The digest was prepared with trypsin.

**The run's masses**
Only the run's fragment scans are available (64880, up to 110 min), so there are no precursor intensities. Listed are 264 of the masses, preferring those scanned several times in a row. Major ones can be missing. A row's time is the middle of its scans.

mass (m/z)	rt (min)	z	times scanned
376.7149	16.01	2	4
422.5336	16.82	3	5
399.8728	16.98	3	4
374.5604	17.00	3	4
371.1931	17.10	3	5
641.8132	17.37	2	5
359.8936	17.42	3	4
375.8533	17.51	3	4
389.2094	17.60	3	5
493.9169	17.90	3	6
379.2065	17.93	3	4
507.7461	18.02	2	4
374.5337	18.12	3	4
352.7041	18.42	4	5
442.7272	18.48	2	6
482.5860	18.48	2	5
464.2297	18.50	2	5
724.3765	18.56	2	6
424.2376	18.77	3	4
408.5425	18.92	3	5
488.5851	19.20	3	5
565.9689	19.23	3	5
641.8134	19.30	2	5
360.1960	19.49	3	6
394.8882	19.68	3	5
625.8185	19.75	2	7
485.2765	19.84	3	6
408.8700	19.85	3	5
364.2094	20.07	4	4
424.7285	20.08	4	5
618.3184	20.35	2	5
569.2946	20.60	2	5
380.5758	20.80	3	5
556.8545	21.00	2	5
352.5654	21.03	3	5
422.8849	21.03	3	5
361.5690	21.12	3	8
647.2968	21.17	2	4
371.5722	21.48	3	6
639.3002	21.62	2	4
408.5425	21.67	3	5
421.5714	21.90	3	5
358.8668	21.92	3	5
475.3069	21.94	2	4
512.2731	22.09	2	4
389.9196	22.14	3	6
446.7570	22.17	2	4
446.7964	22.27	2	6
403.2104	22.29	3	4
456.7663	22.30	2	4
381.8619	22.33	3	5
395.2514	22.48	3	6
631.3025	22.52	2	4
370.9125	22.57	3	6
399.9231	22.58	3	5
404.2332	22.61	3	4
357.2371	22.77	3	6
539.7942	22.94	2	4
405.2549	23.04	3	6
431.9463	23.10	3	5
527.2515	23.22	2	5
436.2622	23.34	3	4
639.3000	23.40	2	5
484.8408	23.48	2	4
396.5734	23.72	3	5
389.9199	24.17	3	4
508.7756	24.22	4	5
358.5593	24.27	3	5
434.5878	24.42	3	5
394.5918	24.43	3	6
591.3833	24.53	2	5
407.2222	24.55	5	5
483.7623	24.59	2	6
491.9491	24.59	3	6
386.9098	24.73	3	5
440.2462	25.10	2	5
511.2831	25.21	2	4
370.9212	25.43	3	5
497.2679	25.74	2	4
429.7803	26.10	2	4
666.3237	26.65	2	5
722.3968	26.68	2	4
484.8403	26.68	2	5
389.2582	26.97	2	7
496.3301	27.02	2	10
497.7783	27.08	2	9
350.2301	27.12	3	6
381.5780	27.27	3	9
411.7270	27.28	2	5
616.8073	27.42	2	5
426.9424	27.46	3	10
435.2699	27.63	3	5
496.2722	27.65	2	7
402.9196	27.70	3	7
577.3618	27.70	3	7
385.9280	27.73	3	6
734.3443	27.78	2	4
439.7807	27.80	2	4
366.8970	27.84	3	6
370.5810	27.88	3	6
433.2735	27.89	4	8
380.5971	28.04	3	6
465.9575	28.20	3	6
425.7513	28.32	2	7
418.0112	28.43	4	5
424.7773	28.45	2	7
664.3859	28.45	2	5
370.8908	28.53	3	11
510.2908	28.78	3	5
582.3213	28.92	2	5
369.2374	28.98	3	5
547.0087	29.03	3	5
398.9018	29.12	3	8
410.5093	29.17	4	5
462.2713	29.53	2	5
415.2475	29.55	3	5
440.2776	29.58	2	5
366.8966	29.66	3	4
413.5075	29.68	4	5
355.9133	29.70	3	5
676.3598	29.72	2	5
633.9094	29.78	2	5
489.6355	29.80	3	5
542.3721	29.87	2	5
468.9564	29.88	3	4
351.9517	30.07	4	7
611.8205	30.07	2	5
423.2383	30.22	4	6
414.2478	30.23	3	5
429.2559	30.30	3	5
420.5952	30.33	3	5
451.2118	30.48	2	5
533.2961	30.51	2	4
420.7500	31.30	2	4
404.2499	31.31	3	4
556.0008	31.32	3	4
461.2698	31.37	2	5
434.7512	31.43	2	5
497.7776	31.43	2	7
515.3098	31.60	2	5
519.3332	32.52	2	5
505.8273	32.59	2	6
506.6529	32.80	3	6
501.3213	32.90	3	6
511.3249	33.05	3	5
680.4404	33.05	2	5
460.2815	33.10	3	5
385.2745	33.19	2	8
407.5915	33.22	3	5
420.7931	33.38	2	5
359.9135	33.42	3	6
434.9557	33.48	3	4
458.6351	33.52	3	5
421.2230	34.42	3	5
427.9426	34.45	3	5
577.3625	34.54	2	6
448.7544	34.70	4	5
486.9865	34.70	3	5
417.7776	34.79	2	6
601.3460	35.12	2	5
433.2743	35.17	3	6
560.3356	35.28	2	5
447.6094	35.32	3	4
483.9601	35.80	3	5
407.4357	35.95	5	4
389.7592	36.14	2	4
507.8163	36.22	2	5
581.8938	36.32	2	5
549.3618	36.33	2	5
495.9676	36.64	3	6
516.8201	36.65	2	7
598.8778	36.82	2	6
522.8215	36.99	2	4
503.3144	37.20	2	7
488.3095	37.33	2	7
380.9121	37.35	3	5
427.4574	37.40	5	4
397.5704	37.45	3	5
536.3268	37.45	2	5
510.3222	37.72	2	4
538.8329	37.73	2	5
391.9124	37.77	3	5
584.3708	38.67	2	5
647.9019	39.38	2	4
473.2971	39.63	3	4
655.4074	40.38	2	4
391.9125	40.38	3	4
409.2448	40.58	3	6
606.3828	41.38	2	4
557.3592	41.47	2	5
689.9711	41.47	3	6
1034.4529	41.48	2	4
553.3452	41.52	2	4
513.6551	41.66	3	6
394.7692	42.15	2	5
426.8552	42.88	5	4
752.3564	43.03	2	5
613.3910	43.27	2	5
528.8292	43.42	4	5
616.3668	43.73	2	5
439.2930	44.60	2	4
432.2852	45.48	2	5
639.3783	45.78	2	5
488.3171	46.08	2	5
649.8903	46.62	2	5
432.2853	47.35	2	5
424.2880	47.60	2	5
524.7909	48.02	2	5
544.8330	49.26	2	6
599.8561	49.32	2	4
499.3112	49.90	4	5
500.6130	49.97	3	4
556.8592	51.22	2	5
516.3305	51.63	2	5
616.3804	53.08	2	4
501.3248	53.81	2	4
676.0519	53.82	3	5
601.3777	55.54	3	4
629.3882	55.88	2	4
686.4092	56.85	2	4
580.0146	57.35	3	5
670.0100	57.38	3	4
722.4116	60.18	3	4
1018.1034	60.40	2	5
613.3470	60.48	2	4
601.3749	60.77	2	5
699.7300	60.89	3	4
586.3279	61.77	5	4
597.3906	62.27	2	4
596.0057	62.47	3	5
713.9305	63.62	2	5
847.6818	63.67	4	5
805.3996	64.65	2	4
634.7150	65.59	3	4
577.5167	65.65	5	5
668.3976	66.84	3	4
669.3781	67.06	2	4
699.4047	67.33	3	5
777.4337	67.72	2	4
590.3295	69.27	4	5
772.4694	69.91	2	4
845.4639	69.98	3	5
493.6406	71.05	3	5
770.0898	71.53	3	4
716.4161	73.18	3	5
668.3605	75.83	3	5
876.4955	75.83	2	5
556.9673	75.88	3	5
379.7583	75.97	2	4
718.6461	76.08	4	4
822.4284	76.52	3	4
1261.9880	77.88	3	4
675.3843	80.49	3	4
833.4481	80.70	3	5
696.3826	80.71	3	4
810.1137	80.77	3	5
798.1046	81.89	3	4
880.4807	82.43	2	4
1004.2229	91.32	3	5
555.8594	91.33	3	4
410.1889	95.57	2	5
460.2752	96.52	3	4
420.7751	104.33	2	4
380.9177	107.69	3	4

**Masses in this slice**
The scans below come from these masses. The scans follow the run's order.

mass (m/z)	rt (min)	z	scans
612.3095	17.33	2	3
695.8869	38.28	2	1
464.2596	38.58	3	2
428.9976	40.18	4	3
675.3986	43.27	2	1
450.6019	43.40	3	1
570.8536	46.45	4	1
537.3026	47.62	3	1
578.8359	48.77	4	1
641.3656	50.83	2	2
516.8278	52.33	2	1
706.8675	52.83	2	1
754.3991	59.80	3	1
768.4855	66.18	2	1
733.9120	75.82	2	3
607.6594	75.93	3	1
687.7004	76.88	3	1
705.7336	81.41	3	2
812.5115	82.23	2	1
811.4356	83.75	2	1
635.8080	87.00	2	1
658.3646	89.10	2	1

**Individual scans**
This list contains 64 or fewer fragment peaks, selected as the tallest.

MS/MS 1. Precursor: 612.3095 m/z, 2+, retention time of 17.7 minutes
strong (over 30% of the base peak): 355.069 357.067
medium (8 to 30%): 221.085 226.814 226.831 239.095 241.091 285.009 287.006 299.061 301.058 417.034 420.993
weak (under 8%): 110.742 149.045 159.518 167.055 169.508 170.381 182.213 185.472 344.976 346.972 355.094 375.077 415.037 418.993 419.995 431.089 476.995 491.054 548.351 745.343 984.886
Peaks accounted for: no ion series assigned
Match: no reliable match

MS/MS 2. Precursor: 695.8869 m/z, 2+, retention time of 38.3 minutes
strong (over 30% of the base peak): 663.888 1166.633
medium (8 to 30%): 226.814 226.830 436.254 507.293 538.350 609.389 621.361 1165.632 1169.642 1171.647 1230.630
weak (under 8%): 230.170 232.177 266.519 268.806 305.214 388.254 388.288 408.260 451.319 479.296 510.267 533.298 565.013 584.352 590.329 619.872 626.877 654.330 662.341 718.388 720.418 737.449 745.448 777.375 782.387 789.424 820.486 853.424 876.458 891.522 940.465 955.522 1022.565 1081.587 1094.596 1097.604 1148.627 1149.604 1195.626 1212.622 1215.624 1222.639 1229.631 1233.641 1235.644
Peaks accounted for:
y1 +K(tmtpro): 451.319
y2 +S: 538.350
y3 +A: 609.389
y4 +Q: 737.449
y6 +AM(ox): 955.522
b1 +(tmtpro)-M: 436.254
b2 +A: 507.293
b3 +M(ox): 654.330
b4 +Q: 782.387
b5 +A: 853.424
b6 +S: 940.465
y4-NH3: 720.418
y5-CH4SO: 820.486
y6-CH4SO: 891.522
b3-CH4SO: 590.329
b4-CH4SO: 718.388
b5-CH4SO: 789.424
b6-CH4SO: 876.458
a1: 408.260
a2: 479.296
p-CH4SO++: 663.888
cleaved tag: 305.214
Match: (tmtpro)-MAM(ox)QASK(tmtpro) (prob. 99%)

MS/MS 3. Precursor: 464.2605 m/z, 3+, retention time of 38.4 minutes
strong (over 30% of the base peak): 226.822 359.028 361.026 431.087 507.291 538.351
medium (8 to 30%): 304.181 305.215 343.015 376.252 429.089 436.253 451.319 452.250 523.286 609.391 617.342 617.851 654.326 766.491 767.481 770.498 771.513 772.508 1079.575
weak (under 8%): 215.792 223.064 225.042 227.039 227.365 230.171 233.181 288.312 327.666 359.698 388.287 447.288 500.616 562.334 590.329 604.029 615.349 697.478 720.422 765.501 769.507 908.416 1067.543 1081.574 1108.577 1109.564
Same neutral mass as scan 2, in a different charge state and at about the same time. The peaks in common include scan 2's b1, b2, b3, y1, y2 and y3.
Peaks accounted for:
y1 +K(tmtpro): 451.319
y2 +S: 538.351
y3 +A: 609.391
b1 +(tmtpro)-M: 436.253
b2 +A: 507.291
b3 +M(ox): 654.326
y4-NH3: 720.422
b3-CH4SO: 590.329
cleaved tag: 305.215
Match: (tmtpro)-MAM(ox)QASK(tmtpro) (prob. 80%); or (tmtpro)-M(ox)AMQASK(tmtpro) (prob. 20%)
The site of the modification is ambiguous.

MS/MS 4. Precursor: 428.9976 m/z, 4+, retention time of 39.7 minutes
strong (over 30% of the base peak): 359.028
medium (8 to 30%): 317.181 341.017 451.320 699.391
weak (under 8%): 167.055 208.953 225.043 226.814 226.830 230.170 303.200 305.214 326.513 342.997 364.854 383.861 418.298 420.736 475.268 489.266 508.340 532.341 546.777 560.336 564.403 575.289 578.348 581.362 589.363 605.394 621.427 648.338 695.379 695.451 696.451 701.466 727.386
Peaks accounted for:
y1 +K(tmtpro): 451.320
y2 +L: 564.403
y3 +G: 621.427
y11++: 648.338
b1 +(tmtpro)-L: 418.298
b3 +GG: 532.341
b4 +G: 589.363
b7++ +HGG: 420.736
b8++ +H: 489.266
b8+++: 326.513
b9++ +N(deam): 546.777
b9+++: 364.854
b10++ +G: 575.289
b10+++: 383.861
cleaved tag: 305.214
Match: (tmtpro)-LGGGHGGHN(deam)GLK(tmtpro) (prob. 98%)

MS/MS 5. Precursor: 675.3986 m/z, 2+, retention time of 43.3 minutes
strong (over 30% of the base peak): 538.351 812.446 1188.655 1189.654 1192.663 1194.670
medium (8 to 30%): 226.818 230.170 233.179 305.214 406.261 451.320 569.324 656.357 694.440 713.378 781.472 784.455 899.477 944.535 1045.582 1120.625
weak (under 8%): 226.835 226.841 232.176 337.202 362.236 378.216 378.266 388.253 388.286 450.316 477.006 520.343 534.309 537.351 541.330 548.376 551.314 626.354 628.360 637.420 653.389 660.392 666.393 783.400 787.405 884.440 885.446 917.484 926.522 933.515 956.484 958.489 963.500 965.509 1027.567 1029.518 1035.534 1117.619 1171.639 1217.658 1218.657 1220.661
Peaks accounted for:
y1 +K(tmtpro): 451.320
y2 +S: 538.351
y3 +V: 637.420
y4 +G: 694.440
y5 +S: 781.472
y6 +Y: 944.535
b1 +(tmtpro)-T: 406.261
b2 +Y: 569.324
b3 +S: 656.357
b4 +G: 713.378
b5 +V: 812.446
b6 +S: 899.477
y2-H2O: 520.343
y6-H2O: 926.522
b2-H2O: 551.314
a1: 378.266
a2: 541.330
a3: 628.360
a5: 784.455
p-H2O++: 666.393
cleaved tag: 305.214
Match: (tmtpro)-TYSGVSK(tmtpro) (prob. 99%)

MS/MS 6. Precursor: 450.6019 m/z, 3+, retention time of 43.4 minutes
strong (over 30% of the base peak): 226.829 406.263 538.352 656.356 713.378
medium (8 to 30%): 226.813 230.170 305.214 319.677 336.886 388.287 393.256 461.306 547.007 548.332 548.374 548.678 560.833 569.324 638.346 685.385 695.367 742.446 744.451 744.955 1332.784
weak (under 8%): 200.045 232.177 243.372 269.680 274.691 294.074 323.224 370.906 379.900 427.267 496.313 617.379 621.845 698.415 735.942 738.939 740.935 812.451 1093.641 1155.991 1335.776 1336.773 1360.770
Same neutral mass as scan 5, in a different charge state and at about the same time. The peaks in common include scan 5's b1, b2, b3, b4, b5 and y2.
Peaks accounted for:
y2 +SK(tmtpro): 538.352
y2++: 269.680
b1 +(tmtpro)-T: 406.263
b2 +Y: 569.324
b3 +S: 656.356
b4 +G: 713.378
b5 +V: 812.451
b3-H2O: 638.346
b4-H2O: 695.367
a4: 685.385
cleaved tag: 305.214
Match: (tmtpro)-TYSGVSK(tmtpro) (prob. 95%)

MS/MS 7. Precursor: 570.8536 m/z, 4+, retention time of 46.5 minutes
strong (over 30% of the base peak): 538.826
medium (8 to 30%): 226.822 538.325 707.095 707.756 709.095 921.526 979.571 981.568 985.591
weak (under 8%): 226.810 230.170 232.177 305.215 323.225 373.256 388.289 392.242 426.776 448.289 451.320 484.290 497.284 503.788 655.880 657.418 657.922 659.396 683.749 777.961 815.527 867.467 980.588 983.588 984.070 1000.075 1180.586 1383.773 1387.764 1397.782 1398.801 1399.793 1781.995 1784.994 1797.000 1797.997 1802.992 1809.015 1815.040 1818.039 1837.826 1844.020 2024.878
Peaks accounted for:
y1 +K(tmtpro): 451.320
y6++: 657.418
b2++ +(tmtpro)-K(tmtpro)D: 426.776
b3++ +D: 484.290
b6++ +ETL: 655.880
b7 +S: 1397.782
cleaved tag: 305.215
y6++ isotope: 657.922
Match: (tmtpro)-K(tmtpro)DDETLSK(tmtpro)K(tmtpro) (prob. 90%)

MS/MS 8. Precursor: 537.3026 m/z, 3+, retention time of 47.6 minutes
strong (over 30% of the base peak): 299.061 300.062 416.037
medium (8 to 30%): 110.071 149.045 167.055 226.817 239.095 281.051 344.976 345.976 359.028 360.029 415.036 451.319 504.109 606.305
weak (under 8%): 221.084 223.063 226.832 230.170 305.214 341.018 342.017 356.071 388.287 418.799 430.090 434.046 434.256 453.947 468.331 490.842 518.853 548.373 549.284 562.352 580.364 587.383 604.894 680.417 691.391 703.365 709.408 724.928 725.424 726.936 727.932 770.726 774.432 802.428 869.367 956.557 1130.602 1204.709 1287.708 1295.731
Peaks accounted for:
y1 +K(tmtpro): 451.319
y2 +E: 580.364
y3 +E: 709.408
b1 +(tmtpro)-E: 434.256
b2 +D: 549.284
b3 +G: 606.305
b4 +P: 703.365
b5 +V: 802.428
y2-H2O: 562.352
y3-H2O: 691.391
a5: 774.432
cleaved tag: 305.214
Match: (tmtpro)-EDGPVVEEK(tmtpro) (prob. 90%)

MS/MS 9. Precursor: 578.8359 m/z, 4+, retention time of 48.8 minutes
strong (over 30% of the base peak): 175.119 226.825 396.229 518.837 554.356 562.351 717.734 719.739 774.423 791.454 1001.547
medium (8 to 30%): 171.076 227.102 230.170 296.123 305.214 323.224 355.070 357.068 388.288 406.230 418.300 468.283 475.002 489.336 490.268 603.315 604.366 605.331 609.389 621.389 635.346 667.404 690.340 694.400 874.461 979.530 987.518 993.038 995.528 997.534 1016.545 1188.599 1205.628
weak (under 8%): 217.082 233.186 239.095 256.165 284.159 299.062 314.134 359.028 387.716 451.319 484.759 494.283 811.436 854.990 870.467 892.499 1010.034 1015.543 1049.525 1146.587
Peaks accounted for:
y1 +R: 175.119
y3 +YR: 494.283
y5 +TV: 694.400
y6 +P: 791.454
y6++: 396.229
y7 +T: 892.499
y8 +S: 979.530
y8++: 490.268
y10 +PE: 1205.628
y10++: 603.315
y12++ +K(tmtpro)A: 854.990
b1 +(tmtpro)-L: 418.300
b2 +A: 489.336
b3 +D: 604.366
b4++ +K(tmtpro): 518.837
b5++ +A: 554.356
b7++ +PE: 667.404
y6-NH3: 774.423
y6-NH3++: 387.716
y10-NH3: 1188.599
int(ES): 217.082
int(PE): 227.102
int(PES-H2O): 296.123
int(PES): 314.134
cleaved tag: 305.214
Match: (tmtpro)-LADK(tmtpro)APESTPTVYRR (prob. 99%)

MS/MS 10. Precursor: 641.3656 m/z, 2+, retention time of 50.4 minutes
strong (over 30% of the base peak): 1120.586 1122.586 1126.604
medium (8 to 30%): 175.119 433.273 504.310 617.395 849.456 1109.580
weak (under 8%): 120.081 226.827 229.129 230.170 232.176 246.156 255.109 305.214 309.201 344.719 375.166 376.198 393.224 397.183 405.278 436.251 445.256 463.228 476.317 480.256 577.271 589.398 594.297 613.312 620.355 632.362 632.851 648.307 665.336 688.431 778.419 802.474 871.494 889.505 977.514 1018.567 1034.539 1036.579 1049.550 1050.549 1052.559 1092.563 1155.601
Peaks accounted for:
y1 +R: 175.119
y2 +A: 246.156
y3 +F: 393.224
y4 +S: 480.256
y5 +N: 594.297
y6 +A: 665.336
y7 +I: 778.419
y8 +A: 849.456
b1 +(tmtpro)-Q: 433.273
b2 +A: 504.310
b3 +I: 617.395
b4 +A: 688.431
b5 +N: 802.474
b6 +S: 889.505
b7 +F: 1036.579
y2-NH3: 229.129
y3-NH3: 376.198
y4-NH3: 463.228
y5-NH3: 577.271
y6-NH3: 648.307
b6-H2O: 871.494
b7-H2O: 1018.567
a1: 405.278
a2: 476.317
a3: 589.398
p-H2O++: 632.362
p-NH3++: 632.851
imm F: 120.081
cleaved tag: 305.214
Match: (tmtpro)-QAIANSFAR (prob. 99%)

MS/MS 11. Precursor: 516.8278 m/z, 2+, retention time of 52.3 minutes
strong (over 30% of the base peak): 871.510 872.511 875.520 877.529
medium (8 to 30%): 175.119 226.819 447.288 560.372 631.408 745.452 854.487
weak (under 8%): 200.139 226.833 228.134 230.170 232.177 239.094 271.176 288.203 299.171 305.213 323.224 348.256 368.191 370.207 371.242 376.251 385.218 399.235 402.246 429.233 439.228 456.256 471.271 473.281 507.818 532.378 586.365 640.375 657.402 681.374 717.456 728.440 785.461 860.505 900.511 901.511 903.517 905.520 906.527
Peaks accounted for:
y1 +R: 175.119
y2 +L: 288.203
y3 +N: 402.246
y4 +A: 473.281
y5 +L: 586.365
y6 +A: 657.402
b1 +(tmtpro)-A: 376.251
b2 +A: 447.288
b3 +L: 560.372
b4 +A: 631.408
b5 +N: 745.452
y2-NH3: 271.176
y3-NH3: 385.218
y4-NH3: 456.256
y6-NH3: 640.375
a1: 348.256
a3: 532.378
a5: 717.456
p-H2O++: 507.818
int(LAN): 299.171
int(ALAN): 370.207
cleaved tag: 305.213
Match: (tmtpro)-AALANLR (prob. 99%)

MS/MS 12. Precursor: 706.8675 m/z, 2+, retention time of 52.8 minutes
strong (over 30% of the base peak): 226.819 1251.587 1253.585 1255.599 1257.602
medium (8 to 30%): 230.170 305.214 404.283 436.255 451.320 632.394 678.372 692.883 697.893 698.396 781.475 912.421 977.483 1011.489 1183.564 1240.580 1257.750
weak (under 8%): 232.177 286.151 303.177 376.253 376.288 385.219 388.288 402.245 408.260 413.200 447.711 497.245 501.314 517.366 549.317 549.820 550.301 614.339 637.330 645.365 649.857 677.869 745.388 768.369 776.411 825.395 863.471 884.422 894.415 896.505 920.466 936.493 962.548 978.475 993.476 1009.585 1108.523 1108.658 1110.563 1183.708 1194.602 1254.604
Peaks accounted for:
y3 +GAR: 303.177
y4 +V: 402.245
y5 +V: 501.314
y7 +GS: 645.365
y8 +M: 776.411
y10 +GS: 920.466
y11 +G: 977.483
b1 +(tmtpro)-M: 436.255
b3 +GG: 550.301
b4 +S: 637.330
b5 +M: 768.369
b6 +G: 825.395
b7 +S: 912.421
b8 +V: 1011.489
b9 +V: 1110.563
y3-NH3: 286.151
y4-NH3: 385.219
b7-H2O: 894.415
b8-H2O: 993.476
a1: 408.260
cleaved tag: 305.214
Match: (tmtpro)-MGGSMGSVVGAR (prob. 99%)

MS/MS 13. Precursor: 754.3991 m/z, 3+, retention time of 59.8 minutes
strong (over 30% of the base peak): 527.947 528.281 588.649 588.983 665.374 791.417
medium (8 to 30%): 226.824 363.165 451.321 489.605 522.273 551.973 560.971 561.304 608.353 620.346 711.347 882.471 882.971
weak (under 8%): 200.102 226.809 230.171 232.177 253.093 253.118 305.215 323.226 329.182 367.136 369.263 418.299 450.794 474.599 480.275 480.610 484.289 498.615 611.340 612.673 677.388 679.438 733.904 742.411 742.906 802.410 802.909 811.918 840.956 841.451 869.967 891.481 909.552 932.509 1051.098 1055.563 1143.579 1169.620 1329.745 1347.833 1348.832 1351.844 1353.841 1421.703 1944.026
Peaks accounted for:
y2 +AY: 253.118
b1++ +(tmtpro)-K(tmtpro): 369.263
b2++ +Y: 450.794
b4++ +WE: 608.353
b5 +N: 1329.745
b5++: 665.374
b6++ +H: 733.904
b7++ +D: 791.417
b8++ +V: 840.956
b9++ +T: 891.481
y3-H2O: 363.165
b9-H2O++: 882.471
b9-NH3++: 882.971
cleaved tag: 305.215
b8++ isotope: 841.451
Match: (tmtpro)-K(tmtpro)YWENHDVTVQAY (prob. 99%)

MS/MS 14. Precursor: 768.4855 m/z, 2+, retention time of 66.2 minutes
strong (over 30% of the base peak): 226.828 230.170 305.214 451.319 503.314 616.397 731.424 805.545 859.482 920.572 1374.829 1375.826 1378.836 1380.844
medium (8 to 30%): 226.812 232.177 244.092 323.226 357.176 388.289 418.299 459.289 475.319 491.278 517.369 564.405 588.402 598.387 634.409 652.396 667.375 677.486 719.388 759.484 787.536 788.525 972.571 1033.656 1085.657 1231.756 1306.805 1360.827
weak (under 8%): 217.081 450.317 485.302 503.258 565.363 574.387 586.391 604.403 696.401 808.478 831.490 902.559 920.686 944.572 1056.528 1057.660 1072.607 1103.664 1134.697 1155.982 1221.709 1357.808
Peaks accounted for:
y1 +K(tmtpro): 451.319
y2 +L: 564.405
y3 +L: 677.486
y4 +Q: 805.545
y5 +D: 920.572
y6 +I: 1033.656
b2 +(tmtpro)-TP: 503.314
b3 +I: 616.397
b4 +D: 731.424
b5 +Q: 859.482
b6 +L: 972.571
b7 +L: 1085.657
y4-H2O: 787.536
y4-NH3: 788.525
y5-H2O: 902.559
b2-H2O: 485.302
b3-H2O: 598.387
a2: 475.319
a3: 588.402
a5: 831.490
a6: 944.572
a7: 1057.660
p-H2O++: 759.484
int(DQ): 244.092
int(IDQ): 357.176
cleaved tag: 305.214
Match: (tmtpro)-TPIDQLLK(tmtpro) (prob. 70%)

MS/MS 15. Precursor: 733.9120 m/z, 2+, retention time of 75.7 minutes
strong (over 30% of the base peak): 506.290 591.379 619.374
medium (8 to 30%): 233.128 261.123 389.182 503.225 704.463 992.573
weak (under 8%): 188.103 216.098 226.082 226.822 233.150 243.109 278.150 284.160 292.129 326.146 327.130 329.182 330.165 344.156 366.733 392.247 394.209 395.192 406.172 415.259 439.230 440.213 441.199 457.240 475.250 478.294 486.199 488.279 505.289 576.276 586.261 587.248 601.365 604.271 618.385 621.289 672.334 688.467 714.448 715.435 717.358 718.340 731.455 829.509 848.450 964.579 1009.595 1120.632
Peaks accounted for:
y2 +TL: 233.150
y4 +QN: 475.250
y7 +LPY: 848.450
b1 +(tmtpro)-S: 392.247
b2 +N: 506.290
b3 +I: 619.374
b5 +LP: 829.509
b6 +Y: 992.573
b7 +Q: 1120.632
y3-H2O: 329.182
y3-NH3: 330.165
y4-H2O: 457.240
y5-NH3: 621.289
y6-H2O: 717.358
y6-NH3: 718.340
b2-H2O: 488.279
b3-H2O: 601.365
b4-H2O: 714.448
b4-NH3: 715.435
a2: 478.294
a3: 591.379
a6: 964.579
int(NT-CO): 188.103
int(NT): 216.098
int(PY-CO): 233.128
int(QN): 243.109
int(PY): 261.123
int(YQ): 292.129
int(QNT-H2O): 326.146
int(QNT): 344.156
int(PYQ): 389.182
int(YQN): 406.172
int(PYQN): 503.225
int(PYQNT): 604.271
Match: (tmtpro)-SNILPYQNTL (prob. 99%)

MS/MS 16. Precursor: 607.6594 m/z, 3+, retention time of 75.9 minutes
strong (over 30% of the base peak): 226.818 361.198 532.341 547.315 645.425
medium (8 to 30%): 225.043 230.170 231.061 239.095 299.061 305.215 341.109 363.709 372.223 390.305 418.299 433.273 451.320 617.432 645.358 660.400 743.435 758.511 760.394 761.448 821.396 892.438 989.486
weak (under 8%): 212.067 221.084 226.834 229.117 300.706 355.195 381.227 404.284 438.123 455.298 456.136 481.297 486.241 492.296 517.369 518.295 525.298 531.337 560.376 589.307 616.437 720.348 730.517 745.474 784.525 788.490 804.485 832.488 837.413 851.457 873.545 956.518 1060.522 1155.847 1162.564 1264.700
Peaks accounted for:
y2 +WR: 361.198
y4 +ID: 589.307
y5 +M: 720.348
y6 +T: 821.396
y7 +A: 892.438
y8 +P: 989.486
y9 +A: 1060.522
b1 +(tmtpro)-Q: 433.273
b2 +N: 547.315
b3 +L: 660.400
b4 +T: 761.448
b5 +A: 832.488
y8-H2O++: 486.241
b4-H2O: 743.435
a5: 804.485
cleaved tag: 305.215
Match: (tmtpro)-QNLTAPATMIDWR (prob. 99%)

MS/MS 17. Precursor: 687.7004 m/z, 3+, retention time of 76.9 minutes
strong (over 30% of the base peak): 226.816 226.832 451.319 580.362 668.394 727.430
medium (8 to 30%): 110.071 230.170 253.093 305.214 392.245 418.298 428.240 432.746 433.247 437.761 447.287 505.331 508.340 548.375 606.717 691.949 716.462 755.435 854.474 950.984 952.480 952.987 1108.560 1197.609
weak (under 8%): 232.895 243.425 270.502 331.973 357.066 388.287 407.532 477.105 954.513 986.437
Peaks accounted for:
y1 +K(tmtpro): 451.319
y2 +E: 580.362
y3 +F: 727.430
y4++ +H: 432.746
y6 +ED: 1108.560
b1 +(tmtpro)-S: 392.245
b2 +I: 505.331
b3 +Y: 668.394
b4 +W: 854.474
b7 +VED: 1197.609
int(DH): 253.093
imm H: 110.071
cleaved tag: 305.214
y4++ isotope: 433.247
Match: (tmtpro)-SIYWVEDHFEK(tmtpro) (prob. 99%)

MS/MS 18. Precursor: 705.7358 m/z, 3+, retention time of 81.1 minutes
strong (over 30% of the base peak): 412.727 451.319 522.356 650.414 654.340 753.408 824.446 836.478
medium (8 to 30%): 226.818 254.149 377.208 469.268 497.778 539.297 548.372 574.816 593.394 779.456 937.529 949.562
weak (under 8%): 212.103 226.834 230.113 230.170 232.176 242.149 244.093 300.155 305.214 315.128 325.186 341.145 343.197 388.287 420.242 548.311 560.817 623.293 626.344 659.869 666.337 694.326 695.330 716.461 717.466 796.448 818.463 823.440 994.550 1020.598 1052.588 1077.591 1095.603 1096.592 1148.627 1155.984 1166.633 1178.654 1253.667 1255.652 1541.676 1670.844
Peaks accounted for:
y1 +K(tmtpro): 451.319
y2 +A: 522.356
y3 +A: 593.394
y4 +G: 650.414
y5 +E: 779.456
y6 +G: 836.478
y7 +I: 949.562
y8 +A: 1020.598
b1 +(tmtpro)-D: 420.242
b3 +SF: 654.340
b4 +V: 753.408
b5 +A: 824.446
b6 +I: 937.529
b7 +G: 994.550
b8 +T: 1095.603
b9 +A: 1166.633
y6-H2O: 818.463
y14-NH3++: 796.448
b8-H2O: 1077.591
b9-H2O: 1148.627
a3: 626.344
int(GTA-H2O): 212.103
int(GTA): 230.113
int(AIG): 242.149
int(GEG): 244.093
int(IGE): 300.155
int(GEGA): 315.128
int(AIGT): 343.197
cleaved tag: 305.214
Match: (tmtpro)-DSFVAIGTAIGEGAAK(tmtpro) (prob. 99%)

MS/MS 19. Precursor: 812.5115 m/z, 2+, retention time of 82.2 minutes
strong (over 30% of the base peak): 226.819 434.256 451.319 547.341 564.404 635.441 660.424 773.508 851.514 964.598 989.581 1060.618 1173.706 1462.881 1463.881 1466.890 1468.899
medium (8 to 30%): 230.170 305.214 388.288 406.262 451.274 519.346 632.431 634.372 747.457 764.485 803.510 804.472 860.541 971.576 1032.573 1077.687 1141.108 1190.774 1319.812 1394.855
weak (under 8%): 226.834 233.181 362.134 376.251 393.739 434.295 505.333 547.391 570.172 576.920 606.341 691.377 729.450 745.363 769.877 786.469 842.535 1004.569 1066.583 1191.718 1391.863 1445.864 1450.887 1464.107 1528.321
Peaks accounted for:
y1 +K(tmtpro): 451.319
y2 +L: 564.404
y3 +A: 635.441
y4 +E: 764.485
y5 +S: 851.514
y6 +L: 964.598
y7 +I: 1077.687
y8 +L: 1190.774
b1 +(tmtpro)-E: 434.256
b2 +L: 547.341
b3 +I: 660.424
b4 +L: 773.508
b5 +S: 860.541
b6 +E: 989.581
b7 +A: 1060.618
b8 +L: 1173.706
y1-NH3: 434.295
y4-NH3: 747.457
b5-H2O: 842.535
b6-H2O: 971.576
a1: 406.262
a2: 519.346
a3: 632.431
p-H2O++: 803.510
cleaved tag: 305.214
Match: (tmtpro)-ELILSEALK(tmtpro) (prob. 99%)

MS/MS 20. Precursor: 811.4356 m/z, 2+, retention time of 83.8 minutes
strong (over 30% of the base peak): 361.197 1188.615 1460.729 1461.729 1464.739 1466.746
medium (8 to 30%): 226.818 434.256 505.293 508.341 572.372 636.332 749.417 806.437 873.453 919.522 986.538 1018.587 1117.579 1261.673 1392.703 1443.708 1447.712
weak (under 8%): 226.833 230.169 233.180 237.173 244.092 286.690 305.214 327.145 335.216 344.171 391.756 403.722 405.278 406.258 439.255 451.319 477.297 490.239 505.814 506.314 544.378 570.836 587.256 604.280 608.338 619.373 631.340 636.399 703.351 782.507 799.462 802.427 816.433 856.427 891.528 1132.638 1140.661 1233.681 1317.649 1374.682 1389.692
Peaks accounted for:
y2 +WR: 361.197
y3 +E: 490.239
y4 +N: 604.280
y5 +V: 703.351
y6 +I: 816.433
y7 +G: 873.453
y8 +L: 986.538
y9 +M: 1117.579
y10 +A: 1188.615
b1 +(tmtpro)-E: 434.256
b2 +A: 505.293
b3 +M: 636.332
b4 +L: 749.417
b5 +G: 806.437
b6 +I: 919.522
b7 +V: 1018.587
b8 +N: 1132.638
b9 +E: 1261.673
y2-NH3: 344.171
y4-NH3: 587.256
y7-NH3: 856.427
a1: 406.258
a2: 477.297
a3: 608.338
a6: 891.528
a9: 1233.681
p-H2O++: 802.427
cleaved tag: 305.214
Match: (tmtpro)-EAMLGIVNEWR (prob. 99%)

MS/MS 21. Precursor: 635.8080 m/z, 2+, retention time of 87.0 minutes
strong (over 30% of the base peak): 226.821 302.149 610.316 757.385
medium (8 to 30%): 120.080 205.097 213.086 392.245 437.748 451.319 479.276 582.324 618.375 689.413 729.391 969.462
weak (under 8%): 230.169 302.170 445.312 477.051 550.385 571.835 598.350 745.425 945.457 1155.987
Peaks accounted for:
y1 +W: 205.097
y2 +P: 302.149
b1 +(tmtpro)-S: 392.245
b2 +S: 479.276
b3 +M: 610.316
b4 +F: 757.385
b6 +PD: 969.462
a3: 582.324
a4: 729.391
int(PD): 213.086
imm F: 120.080
Match: (tmtpro)-SSMFPDPW (prob. 99%)

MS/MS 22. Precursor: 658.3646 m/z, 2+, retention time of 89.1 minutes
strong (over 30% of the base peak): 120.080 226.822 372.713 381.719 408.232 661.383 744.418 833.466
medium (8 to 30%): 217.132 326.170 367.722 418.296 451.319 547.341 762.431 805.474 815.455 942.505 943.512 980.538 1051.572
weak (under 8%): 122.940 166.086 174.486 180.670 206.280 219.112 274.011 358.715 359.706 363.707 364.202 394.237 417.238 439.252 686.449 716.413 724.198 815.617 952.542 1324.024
Peaks accounted for:
y1 +F: 166.086
b1 +(tmtpro)-L: 418.296
b2 +E: 547.341
b3 +N: 661.383
b4 +T: 762.431
b5 +A: 833.466
b6 +F: 980.538
b7 +A: 1051.572
b4-H2O: 744.418
b5-H2O: 815.455
a5: 805.474
a6: 952.542
int(AF): 219.112
imm F: 120.080
Match: (tmtpro)-LENTAFAVF (prob. 99%)

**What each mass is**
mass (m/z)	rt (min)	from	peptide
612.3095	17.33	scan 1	unknown
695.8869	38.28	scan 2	(tmtpro)-MAM(ox)QASK(tmtpro)
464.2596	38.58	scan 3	(tmtpro)-MAM(ox)QASK(tmtpro) (site uncertain)
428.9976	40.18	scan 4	(tmtpro)-LGGGHGGHN(deam)GLK(tmtpro)
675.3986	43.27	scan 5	(tmtpro)-TYSGVSK(tmtpro)
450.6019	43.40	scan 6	(tmtpro)-TYSGVSK(tmtpro)
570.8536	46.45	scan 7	(tmtpro)-K(tmtpro)DDETLSK(tmtpro)K(tmtpro)
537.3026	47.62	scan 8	(tmtpro)-EDGPVVEEK(tmtpro)
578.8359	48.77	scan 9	(tmtpro)-LADK(tmtpro)APESTPTVYRR
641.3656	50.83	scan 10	(tmtpro)-QAIANSFAR
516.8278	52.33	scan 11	(tmtpro)-AALANLR
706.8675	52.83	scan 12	(tmtpro)-MGGSMGSVVGAR
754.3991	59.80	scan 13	(tmtpro)-K(tmtpro)YWENHDVTVQAY
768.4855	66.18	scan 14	(tmtpro)-TPIDQLLK(tmtpro) (uncertain)
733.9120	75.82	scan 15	(tmtpro)-SNILPYQNTL
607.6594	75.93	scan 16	(tmtpro)-QNLTAPATMIDWR
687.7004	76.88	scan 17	(tmtpro)-SIYWVEDHFEK(tmtpro)
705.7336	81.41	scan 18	(tmtpro)-DSFVAIGTAIGEGAAK(tmtpro)
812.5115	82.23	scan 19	(tmtpro)-ELILSEALK(tmtpro)
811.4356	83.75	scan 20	(tmtpro)-EAMLGIVNEWR
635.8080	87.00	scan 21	(tmtpro)-SSMFPDPW
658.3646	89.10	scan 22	(tmtpro)-LENTAFAVF